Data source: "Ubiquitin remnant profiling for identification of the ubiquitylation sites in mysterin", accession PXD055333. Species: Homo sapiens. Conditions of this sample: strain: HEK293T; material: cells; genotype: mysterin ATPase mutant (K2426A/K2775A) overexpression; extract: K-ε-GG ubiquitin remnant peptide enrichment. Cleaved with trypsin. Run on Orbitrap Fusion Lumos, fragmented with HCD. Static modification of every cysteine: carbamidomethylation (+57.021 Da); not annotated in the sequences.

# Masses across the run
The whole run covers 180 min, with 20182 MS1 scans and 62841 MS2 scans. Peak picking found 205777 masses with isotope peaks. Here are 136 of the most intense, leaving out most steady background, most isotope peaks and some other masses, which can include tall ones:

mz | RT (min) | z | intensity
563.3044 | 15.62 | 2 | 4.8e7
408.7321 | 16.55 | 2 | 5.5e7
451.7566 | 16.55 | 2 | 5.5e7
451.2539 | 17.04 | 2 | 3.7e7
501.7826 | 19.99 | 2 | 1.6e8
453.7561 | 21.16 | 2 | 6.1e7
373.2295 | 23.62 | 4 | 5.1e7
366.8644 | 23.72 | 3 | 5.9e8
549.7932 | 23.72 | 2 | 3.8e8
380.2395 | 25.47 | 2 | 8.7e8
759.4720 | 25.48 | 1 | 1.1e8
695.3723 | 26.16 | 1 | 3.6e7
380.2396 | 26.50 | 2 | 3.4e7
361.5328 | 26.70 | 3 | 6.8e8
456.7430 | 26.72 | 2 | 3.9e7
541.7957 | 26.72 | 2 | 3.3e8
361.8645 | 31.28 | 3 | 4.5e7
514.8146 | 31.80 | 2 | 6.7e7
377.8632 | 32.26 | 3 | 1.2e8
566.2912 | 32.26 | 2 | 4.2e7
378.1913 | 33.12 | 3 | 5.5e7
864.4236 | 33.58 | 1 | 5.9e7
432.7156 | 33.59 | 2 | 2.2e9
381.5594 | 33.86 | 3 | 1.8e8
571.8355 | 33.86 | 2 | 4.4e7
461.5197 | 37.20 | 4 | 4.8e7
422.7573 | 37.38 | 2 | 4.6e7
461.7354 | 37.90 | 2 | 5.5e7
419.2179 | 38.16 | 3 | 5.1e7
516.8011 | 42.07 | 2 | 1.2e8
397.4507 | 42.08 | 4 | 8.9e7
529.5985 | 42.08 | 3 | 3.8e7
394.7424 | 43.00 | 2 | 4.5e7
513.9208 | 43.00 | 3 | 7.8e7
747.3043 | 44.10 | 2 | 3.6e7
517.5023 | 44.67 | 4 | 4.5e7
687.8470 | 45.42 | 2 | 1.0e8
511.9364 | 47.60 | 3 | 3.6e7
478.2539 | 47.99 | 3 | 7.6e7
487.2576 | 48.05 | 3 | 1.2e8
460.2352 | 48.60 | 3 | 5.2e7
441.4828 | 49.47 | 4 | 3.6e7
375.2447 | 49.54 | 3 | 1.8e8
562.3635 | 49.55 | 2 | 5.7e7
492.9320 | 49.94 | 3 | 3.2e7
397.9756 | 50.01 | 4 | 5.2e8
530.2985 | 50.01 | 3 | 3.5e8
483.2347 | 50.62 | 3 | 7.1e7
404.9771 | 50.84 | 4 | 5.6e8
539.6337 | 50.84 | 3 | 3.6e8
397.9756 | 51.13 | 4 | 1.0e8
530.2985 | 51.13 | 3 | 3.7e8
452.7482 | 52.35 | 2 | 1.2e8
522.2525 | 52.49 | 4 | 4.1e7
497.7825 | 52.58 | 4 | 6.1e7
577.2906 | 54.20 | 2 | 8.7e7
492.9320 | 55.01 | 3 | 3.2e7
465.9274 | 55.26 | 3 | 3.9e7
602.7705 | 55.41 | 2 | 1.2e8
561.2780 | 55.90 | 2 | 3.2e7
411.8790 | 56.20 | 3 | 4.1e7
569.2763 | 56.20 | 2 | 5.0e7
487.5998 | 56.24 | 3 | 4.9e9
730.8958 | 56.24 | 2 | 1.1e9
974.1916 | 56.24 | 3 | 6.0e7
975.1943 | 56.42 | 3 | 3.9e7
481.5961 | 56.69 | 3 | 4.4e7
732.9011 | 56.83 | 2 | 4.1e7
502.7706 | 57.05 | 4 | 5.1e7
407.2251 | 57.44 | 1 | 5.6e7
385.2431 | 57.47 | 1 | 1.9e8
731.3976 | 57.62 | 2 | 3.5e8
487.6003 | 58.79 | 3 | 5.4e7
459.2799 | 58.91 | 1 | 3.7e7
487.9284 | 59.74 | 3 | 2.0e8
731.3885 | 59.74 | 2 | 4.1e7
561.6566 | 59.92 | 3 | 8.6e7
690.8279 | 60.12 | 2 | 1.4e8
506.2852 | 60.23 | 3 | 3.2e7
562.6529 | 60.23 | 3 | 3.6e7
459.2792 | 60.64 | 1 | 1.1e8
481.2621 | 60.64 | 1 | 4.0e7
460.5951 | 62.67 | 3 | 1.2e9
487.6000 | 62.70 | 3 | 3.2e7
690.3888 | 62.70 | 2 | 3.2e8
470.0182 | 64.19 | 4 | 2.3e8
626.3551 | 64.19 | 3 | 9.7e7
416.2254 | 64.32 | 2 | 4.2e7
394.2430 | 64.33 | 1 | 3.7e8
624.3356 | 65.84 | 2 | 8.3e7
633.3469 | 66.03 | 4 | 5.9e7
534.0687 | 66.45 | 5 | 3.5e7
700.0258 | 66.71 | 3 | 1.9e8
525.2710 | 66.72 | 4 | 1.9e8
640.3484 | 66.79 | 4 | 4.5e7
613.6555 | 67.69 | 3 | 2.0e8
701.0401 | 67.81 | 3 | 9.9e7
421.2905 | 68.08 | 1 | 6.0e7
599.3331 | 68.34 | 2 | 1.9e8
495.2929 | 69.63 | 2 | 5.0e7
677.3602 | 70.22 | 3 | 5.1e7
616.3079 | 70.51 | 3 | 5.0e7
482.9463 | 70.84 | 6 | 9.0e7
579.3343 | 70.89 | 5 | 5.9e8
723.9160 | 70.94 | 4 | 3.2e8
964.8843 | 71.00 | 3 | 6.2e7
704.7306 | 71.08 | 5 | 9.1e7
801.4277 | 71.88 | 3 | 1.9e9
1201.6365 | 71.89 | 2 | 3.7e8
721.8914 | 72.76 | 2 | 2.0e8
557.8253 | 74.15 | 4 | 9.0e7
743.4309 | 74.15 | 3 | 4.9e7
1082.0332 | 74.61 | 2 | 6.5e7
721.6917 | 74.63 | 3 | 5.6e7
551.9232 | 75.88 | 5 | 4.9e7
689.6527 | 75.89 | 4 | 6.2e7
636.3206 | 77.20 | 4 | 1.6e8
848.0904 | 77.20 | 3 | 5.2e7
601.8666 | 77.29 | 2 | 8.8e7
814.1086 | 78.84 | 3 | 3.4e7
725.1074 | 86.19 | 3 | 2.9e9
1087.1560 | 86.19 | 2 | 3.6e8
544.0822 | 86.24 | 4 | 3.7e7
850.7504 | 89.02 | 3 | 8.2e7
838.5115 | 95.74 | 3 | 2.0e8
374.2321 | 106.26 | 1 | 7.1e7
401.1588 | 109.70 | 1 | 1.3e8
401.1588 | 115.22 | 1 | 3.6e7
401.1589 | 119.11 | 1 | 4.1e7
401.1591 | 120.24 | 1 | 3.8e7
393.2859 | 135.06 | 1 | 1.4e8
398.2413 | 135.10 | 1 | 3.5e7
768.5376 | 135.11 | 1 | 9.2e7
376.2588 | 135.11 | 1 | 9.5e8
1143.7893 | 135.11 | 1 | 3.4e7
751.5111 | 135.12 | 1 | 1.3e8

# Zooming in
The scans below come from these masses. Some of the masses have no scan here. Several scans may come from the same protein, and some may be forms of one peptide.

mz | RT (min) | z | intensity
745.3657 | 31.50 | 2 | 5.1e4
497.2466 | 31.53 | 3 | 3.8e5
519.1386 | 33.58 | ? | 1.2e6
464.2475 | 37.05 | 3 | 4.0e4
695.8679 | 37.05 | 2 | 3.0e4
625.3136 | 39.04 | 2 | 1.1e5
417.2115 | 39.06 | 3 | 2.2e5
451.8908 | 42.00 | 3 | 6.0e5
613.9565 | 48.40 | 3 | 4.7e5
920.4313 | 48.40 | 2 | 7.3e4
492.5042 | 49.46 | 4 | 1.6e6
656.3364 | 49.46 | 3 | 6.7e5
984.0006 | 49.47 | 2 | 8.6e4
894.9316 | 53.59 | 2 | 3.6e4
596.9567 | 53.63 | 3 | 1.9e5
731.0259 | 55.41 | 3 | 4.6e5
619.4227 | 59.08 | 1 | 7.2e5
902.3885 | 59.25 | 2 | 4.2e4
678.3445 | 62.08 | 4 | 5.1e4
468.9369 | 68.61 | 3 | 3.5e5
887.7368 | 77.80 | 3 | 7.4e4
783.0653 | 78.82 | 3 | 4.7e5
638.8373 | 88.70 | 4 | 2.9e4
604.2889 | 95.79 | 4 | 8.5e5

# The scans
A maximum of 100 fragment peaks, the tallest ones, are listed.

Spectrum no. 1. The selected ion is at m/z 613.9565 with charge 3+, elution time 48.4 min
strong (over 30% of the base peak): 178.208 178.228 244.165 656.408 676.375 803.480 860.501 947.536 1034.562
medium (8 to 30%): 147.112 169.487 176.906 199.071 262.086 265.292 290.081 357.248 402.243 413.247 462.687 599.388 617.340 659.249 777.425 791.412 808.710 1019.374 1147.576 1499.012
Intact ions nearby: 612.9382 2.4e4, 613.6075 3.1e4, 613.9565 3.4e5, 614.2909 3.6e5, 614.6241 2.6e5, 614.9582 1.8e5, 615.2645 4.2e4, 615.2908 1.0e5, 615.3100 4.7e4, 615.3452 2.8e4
Interpretation: AATCEGSESSGFGK[GG]LPK
Reliability: 0.99
Also possible: none
From: Centrosomal protein of 131 kDa (CEP131, Q9UPN4)
Identified fragments:
147.112,y(1)+
244.165,y(2)+
262.086,internal TC
290.081,internal CE
357.248,y(3)+
402.243,y(6)++
599.388,y(4)+
656.408,y(5)+
659.249,b(7)-H2O+
803.480,y(6)+
860.501,y(7)+
947.536,y(8)+
1019.374,b(11)-H2O+
1034.562,y(9)+

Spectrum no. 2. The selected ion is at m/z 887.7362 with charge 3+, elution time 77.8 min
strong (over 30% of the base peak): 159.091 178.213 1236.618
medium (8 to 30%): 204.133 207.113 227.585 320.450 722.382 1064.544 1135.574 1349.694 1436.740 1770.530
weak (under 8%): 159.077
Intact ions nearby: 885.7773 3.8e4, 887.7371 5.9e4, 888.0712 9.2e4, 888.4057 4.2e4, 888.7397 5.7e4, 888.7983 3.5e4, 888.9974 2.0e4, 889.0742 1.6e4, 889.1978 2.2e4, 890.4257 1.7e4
Interpretation: YAWASEEDDASSLTADNLEK[GG]FGK
Reliability: 0.90
Also possible: none
From: a variant or close relative of Centrosomal protein of 131 kDa (CEP131, Q9UPN4)
Identified fragments:
159.077,internal AS
159.091,immonium W
204.133,y(2)+
207.113,a(2)+
722.382,y(5)+
1064.544,y(8)+
1135.574,y(9)+
1236.618,y(10)+
1349.694,y(11)+
1436.740,y(12)+

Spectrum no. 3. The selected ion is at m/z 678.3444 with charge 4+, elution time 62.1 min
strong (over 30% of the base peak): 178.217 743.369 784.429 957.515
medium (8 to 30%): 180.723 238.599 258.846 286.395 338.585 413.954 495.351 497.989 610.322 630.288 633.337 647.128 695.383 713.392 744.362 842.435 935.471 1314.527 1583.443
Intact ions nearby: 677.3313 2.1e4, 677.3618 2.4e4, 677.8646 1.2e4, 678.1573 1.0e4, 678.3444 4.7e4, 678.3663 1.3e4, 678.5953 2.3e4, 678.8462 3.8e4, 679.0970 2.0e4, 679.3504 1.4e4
Interpretation: RPASLSTAPSEK[GG]GATWNVLDDQPR
Reliability: 0.60
Also possible: none
From: Centrosomal protein of 131 kDa (CEP131, Q9UPN4), if the peptide is right
Identified fragments:
630.288,y(5)+
695.383,b(7)-H2O+
713.392,b(7)+
743.369,y(6)+
784.429,b(8)+
842.435,y(7)+

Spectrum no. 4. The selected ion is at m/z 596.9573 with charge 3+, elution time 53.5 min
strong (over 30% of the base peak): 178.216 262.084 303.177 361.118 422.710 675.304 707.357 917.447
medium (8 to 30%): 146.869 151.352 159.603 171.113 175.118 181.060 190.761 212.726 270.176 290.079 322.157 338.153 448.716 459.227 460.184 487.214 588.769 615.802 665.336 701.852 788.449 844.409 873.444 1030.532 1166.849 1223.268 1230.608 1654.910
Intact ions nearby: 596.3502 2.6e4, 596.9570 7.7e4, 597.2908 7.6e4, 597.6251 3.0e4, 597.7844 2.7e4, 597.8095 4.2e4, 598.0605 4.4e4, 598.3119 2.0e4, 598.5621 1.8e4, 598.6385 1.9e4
Interpretation: CEAVVAELK[GG]QEDQR
Reliability: 0.99
Also possible: none
From: Centrosomal protein of 131 kDa (CEP131, Q9UPN4)
Identified fragments:
171.113,internal AV
175.118,y(1)+
262.084,a(2)+
290.079,b(2)+
303.177,y(2)+
338.153,y(5)++
361.118,b(3)+
459.227,y(6)++
460.184,b(4)+
615.802,y(9)++
665.336,y(10)++
675.304,y(5)+
917.447,y(6)+
1030.532,y(7)+
1230.608,y(9)+

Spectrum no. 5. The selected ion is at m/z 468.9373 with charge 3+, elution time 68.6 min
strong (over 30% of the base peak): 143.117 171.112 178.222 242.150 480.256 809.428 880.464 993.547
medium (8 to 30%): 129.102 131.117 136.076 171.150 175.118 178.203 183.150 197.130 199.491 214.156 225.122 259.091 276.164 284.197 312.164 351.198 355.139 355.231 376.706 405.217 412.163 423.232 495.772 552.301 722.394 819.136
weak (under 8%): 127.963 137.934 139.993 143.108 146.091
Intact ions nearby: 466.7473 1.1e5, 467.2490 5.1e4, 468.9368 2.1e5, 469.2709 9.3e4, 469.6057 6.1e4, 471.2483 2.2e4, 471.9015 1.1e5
Interpretation: GLLQLASK[GG]GFTR
Reliability: 0.99
Also possible: none
From: Magnesium transporter NIPA3 (NIPAL1, Q6NVV3)
Identified fragments:
143.117,a(2)+
171.112,b(2)+
175.118,y(1)+
214.156,internal LQ-CO
242.150,internal LQ
276.164,y(2)+
284.197,b(3)+
355.231,internal LLQ
405.217,y(6)++
423.232,y(3)+
480.256,y(4)+
552.301,y(9)-H2O++
722.394,y(5)+
809.428,y(6)+
880.464,y(7)+
993.547,y(8)+

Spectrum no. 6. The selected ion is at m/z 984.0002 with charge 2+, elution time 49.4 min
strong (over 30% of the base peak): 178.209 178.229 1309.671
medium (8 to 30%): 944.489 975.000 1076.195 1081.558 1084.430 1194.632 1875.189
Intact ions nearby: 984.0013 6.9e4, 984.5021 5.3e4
Interpretation: SGEGTLLDLHQQK[GG]EAAR
Reliability: 0.90
Also possible: none
From: Centrosomal protein of 131 kDa (CEP131, Q9UPN4)
Identified fragments:
944.489,y(7)+
975.000,precursor-H2O++
1081.558,y(8)+
1194.632,y(9)+
1309.671,y(10)+

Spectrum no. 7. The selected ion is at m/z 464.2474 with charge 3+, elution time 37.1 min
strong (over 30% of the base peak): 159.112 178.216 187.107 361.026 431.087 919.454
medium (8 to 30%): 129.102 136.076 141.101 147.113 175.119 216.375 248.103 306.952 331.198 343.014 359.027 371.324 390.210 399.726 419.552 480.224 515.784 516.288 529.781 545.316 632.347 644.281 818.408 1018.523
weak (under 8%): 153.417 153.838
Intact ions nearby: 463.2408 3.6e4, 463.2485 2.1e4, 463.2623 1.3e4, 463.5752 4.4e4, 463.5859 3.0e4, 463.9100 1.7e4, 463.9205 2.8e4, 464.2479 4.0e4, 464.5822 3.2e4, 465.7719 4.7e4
Interpretation: SVSVVTGSEQK[GG]R
Reliability: 0.98
Also possible: none
From: Centrosomal protein of 131 kDa (CEP131, Q9UPN4)
Identified fragments:
159.112,a(2)+
175.119,y(1)+
187.107,b(2)+
545.316,y(3)+
818.408,y(6)+
919.454,y(7)+
1018.523,y(8)+

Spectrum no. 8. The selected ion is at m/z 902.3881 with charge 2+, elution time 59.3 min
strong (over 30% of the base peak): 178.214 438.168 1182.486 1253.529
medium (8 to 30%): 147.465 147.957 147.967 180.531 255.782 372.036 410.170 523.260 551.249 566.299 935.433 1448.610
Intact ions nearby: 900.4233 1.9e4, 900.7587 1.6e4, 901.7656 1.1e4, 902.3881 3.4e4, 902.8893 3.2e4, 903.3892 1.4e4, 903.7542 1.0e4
Interpretation: [Gln->pyro-Glu]-QYYLASCGDDCK[GG]VK
Reliability: 0.80
Also possible: [Gln->pyro-Glu]-QYYLASCGDDCKVK[GG] (prob. 0.10)
From: EARP and GARP complex-interacting protein 1 (EIPR1, Q53HC9)
Identified fragments under the best match:
410.170,a(3)+
438.168,b(3)+
523.260,a(4)+
551.249,b(4)+
935.433,y(7)+
1182.486,y(9)+
1253.529,y(10)+

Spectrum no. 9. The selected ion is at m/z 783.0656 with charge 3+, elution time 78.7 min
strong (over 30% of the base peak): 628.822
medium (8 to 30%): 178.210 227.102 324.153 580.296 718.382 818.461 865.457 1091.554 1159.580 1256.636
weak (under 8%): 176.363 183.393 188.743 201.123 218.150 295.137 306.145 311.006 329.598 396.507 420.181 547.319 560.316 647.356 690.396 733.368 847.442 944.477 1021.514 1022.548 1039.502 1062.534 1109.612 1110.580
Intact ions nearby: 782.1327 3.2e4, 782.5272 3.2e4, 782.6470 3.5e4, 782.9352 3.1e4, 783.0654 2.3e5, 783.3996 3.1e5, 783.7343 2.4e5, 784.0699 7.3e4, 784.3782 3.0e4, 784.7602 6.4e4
Interpretation: FGK[GG]LSAFPEPPEDGTLLSEAK
Reliability: 0.99
Also possible: none
From: Centrosomal protein of 131 kDa (CEP131, Q9UPN4)
Identified fragments:
201.123,y(2)-NH3+
218.150,y(2)+
227.102,internal PE
306.145,internal SAF
324.153,internal PEP
560.316,b(4)+
580.296,y(11)++
628.822,y(12)++
647.356,b(5)+
690.396,a(6)+
718.382,b(6)+
818.461,y(8)+
847.442,b(7)-H2O+
865.457,b(7)+
1062.534,y(10)+
1091.554,b(9)+
1159.580,y(11)+
1256.636,y(12)+

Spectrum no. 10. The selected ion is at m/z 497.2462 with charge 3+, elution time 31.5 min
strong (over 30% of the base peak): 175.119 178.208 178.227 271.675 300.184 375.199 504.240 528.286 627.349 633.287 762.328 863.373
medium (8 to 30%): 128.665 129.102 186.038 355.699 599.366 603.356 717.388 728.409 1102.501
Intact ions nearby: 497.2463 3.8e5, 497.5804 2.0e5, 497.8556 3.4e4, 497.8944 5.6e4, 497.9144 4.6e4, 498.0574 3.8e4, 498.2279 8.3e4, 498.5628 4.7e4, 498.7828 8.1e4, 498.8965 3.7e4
Interpretation: RK[GG]EVTEEEAER
Reliability: 0.99
Also possible: none
From: Centrosomal protein of 131 kDa (CEP131, Q9UPN4)
Identified fragments:
175.119,y(1)+
355.699,b(5)-H2O++
375.199,y(3)+
504.240,y(4)+
528.286,b(3)+
599.366,a(4)+
627.349,b(4)+
633.287,y(5)+
728.409,b(5)+
762.328,y(6)+
863.373,y(7)+

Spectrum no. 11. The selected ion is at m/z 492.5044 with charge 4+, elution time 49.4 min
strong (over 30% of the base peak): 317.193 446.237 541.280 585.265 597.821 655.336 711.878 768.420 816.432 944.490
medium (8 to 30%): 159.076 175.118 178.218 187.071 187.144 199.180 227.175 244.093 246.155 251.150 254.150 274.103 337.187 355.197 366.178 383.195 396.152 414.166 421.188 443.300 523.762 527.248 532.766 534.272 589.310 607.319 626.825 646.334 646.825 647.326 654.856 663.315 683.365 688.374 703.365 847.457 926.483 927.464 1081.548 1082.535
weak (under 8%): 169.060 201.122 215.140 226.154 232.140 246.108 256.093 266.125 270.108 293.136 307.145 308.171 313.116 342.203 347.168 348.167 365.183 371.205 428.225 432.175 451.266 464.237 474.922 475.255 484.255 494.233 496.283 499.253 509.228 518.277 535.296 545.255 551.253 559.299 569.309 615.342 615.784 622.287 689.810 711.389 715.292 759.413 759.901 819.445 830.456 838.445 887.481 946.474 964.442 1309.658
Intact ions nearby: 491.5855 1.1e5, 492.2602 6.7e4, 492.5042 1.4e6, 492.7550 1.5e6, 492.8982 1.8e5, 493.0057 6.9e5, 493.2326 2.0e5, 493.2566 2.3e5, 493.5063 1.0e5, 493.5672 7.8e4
Same neutral mass as scan 6, at another charge and at about the same time. Shared peaks include that scan's y(7)+, y(8)+ and y(10)+.
Interpretation: SGEGTLLDLHQQK[GG]EAAR
Reliability: 0.99
Also possible: none
From: Centrosomal protein of 131 kDa (CEP131, Q9UPN4)
Identified fragments:
159.076,internal GT
169.060,internal GE-H2O
175.118,y(1)+
187.071,internal GE
187.144,internal TL-CO
199.180,internal LL-CO
215.140,internal TL
227.175,internal LL
244.093,internal GEG
246.108,a(3)+
246.155,y(2)+
251.150,internal LH
256.093,b(3)-H2O+
266.125,internal HQ
274.103,b(3)+
313.116,b(4)-H2O+
317.193,y(3)+
342.203,internal LLD
366.178,internal DLH
371.205,internal QK[GG]
414.166,b(5)-H2O+
428.225,y(4)-H2O+
432.175,b(5)+
446.237,y(4)+
464.237,y(7)-NH3++
474.922,y(11)+++
475.255,y(11)+++ iso1
494.233,internal DLHQ
527.248,b(6)-H2O+
532.766,y(8)-NH3++
541.280,y(8)++
545.255,b(6)+
589.310,y(9)-NH3++
597.821,y(9)++
646.334,y(10)-H2O++
646.825,y(10)-NH3++
647.326,y(10)-NH3++ iso1
655.336,y(10)++
688.374,y(5)+
703.365,y(11)-NH3++
711.878,y(11)++
759.413,y(12)-H2O++
759.901,y(12)-NH3++
768.420,y(12)++
816.432,y(6)+
838.445,y(14)-H2O++
847.457,y(14)++
926.483,y(7)-H2O+
927.464,y(7)-NH3+
944.490,y(7)+
1081.548,y(8)+
1309.658,y(10)+
Probably co-isolated: VFEHDSVELNCK (3+, m/z 492.90): y(2)+ 307.145, y(3)+ 421.188, y(4)+ 534.272, y(5)+ 663.315, y(8)+ 964.442

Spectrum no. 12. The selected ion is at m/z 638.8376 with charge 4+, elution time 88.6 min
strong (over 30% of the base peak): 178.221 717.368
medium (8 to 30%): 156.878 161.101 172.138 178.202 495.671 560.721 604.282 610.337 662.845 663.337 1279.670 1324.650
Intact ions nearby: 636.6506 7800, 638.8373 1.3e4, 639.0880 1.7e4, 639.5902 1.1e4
Interpretation: EGHSK[GG]GPFLVSAPLSTIINWER
Reliability: 0.60
Also possible: none
From: Chromodomain-helicase-DNA-binding protein 4 (CHD4, Q14839), if the peptide is right
Identified fragments:
604.282,y(4)+
662.845,b(12)++
717.368,y(5)+
1324.650,b(12)+

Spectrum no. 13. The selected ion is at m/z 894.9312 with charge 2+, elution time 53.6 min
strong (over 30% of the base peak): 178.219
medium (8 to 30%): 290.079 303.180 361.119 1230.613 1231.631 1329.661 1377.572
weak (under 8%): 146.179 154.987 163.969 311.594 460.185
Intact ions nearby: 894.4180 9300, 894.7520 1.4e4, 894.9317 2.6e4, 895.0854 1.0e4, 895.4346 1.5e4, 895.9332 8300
The same neutral mass as scan 4, in a different charge state and at about the same time. Recurring here: scan 4's b(2)+, b(3)+, b(4)+, y(2)+ and y(9)+.
Interpretation: CEAVVAELK[GG]QEDQR
Reliability: 0.90
Also possible: none
From: Centrosomal protein of 131 kDa (CEP131, Q9UPN4)
Identified fragments:
290.079,b(2)+
303.180,y(2)+
361.119,b(3)+
460.185,b(4)+
1230.613,y(9)+
1329.661,y(10)+

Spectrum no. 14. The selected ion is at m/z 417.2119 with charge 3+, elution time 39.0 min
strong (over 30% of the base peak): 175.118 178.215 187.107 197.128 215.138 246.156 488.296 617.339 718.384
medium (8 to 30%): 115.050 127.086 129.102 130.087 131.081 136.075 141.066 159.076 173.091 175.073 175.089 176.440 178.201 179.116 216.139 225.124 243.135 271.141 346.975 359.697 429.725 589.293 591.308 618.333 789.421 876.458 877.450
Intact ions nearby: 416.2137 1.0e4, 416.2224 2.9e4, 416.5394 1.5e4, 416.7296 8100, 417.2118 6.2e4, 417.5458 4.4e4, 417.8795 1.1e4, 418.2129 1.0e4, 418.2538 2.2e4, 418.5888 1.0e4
Interpretation: ELMSATEK[GG]AR
Reliability: 0.99
Also possible: none
From: Centrosomal protein of 131 kDa (CEP131, Q9UPN4)
Identified fragments:
131.081,internal SA-CO
141.066,internal SA-H2O
159.076,internal SA
173.091,internal AT
175.118,y(1)+
215.138,a(2)+
225.124,b(2)-H2O+
243.135,b(2)+
246.156,y(2)+
359.697,y(5)++
429.725,y(7)-H2O++
488.296,y(3)+
617.339,y(4)+
718.384,y(5)+
789.421,y(6)+
876.458,y(7)+

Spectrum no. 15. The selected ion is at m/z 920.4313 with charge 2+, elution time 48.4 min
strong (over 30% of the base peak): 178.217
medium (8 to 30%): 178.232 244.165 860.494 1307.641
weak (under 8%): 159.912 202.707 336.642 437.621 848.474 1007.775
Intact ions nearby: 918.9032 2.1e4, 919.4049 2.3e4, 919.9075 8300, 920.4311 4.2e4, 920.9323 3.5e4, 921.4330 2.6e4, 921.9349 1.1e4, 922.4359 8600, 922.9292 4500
Interpretation: AATCEGSESSGFGK[GG]LPK
Reliability: 0.60
Also possible: none
From: Centrosomal protein of 131 kDa (CEP131, Q9UPN4), if the peptide is right
Identified fragments:
244.165,y(2)+
860.494,y(7)+
1307.641,y(12)+

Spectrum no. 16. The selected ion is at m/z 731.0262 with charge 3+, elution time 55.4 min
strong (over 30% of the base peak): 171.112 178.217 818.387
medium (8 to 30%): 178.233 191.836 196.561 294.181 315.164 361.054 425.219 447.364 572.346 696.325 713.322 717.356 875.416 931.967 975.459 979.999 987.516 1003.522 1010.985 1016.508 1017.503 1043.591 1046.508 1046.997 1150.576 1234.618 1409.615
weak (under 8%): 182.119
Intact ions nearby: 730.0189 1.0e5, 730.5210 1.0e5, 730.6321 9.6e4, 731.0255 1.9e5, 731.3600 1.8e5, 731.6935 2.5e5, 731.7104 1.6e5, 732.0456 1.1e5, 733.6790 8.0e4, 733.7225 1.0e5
Interpretation: VAASNIVQMK[GG]DDHDKMFK
Reliability: 0.45
Also possible: VAASNIVQMKDDHDK[GG]MFK (prob. 0.45)
From: Proteasome subunit beta type-2 (PSMB2, P49721)
Identified fragments under the best match:
171.112,b(2)+
294.181,y(2)+
315.164,internal SNI
425.219,y(3)+
818.387,y(12)++
875.416,b(15)-NH3++
975.459,y(15)++
1010.985,y(16)++
1046.508,y(17)++

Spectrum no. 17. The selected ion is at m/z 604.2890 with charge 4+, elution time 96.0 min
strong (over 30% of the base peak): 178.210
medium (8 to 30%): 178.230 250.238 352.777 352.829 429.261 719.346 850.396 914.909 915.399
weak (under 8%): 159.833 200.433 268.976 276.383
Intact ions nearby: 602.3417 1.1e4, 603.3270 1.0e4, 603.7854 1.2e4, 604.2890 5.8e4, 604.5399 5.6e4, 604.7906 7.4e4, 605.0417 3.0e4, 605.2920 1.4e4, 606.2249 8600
Interpretation: MLDLLEDFLEHEGYK[GG]YER
Reliability: 0.60
Also possible: none
From: Chromodomain-helicase-DNA-binding protein 4 (CHD4, Q14839), if the peptide is right
Identified fragments:
719.346,y(10)++
850.396,y(12)++
914.909,y(13)++

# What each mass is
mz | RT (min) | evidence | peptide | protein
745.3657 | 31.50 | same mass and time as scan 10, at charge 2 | RK[GG]EVTEEEAER | CEP131
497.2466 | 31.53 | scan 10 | RK[GG]EVTEEEAER | CEP131
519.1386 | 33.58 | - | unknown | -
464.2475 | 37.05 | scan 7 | SVSVVTGSEQK[GG]R | CEP131
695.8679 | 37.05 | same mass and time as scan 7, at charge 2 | SVSVVTGSEQK[GG]R | CEP131
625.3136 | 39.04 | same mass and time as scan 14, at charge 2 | ELMSATEK[GG]AR | CEP131
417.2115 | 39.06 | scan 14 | ELMSATEK[GG]AR | CEP131
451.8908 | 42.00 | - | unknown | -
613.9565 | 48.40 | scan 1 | AATCEGSESSGFGK[GG]LPK | CEP131
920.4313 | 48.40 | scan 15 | AATCEGSESSGFGK[GG]LPK (uncertain) | CEP131, if the peptide is right
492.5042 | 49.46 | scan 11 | SGEGTLLDLHQQK[GG]EAAR | CEP131
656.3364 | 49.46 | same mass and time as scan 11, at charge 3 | SGEGTLLDLHQQK[GG]EAAR | CEP131
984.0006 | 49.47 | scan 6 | SGEGTLLDLHQQK[GG]EAAR | CEP131
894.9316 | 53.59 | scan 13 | CEAVVAELK[GG]QEDQR | CEP131
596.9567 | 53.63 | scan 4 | CEAVVAELK[GG]QEDQR | CEP131
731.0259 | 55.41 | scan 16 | VAASNIVQMK[GG]DDHDKMFK (site uncertain) | PSMB2
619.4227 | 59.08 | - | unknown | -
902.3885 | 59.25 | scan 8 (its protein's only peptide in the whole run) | [Gln->pyro-Glu]-QYYLASCGDDCK[GG]VK (site uncertain) | EIPR1 (rests on one peptide)
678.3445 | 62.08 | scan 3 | RPASLSTAPSEK[GG]GATWNVLDDQPR (uncertain) | CEP131, if the peptide is right
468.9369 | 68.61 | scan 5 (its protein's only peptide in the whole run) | GLLQLASK[GG]GFTR | NIPAL1 (rests on one peptide)
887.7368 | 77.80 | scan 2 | YAWASEEDDASSLTADNLEK[GG]FGK | a variant or close relative of CEP131
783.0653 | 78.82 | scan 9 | FGK[GG]LSAFPEPPEDGTLLSEAK | CEP131
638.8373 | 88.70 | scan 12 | EGHSK[GG]GPFLVSAPLSTIINWER (uncertain) | CHD4, if the peptide is right
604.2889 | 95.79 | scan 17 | MLDLLEDFLEHEGYK[GG]YER (uncertain) | CHD4, if the peptide is right

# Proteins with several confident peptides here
- Scans 1, 2, 4, 6, 7, 9, 10, 11, 13 and 14: 8 peptides of Centrosomal protein of 131 kDa (CEP131, Q9UPN4) or of its close relatives. Scans 3 and 15 may belong here too.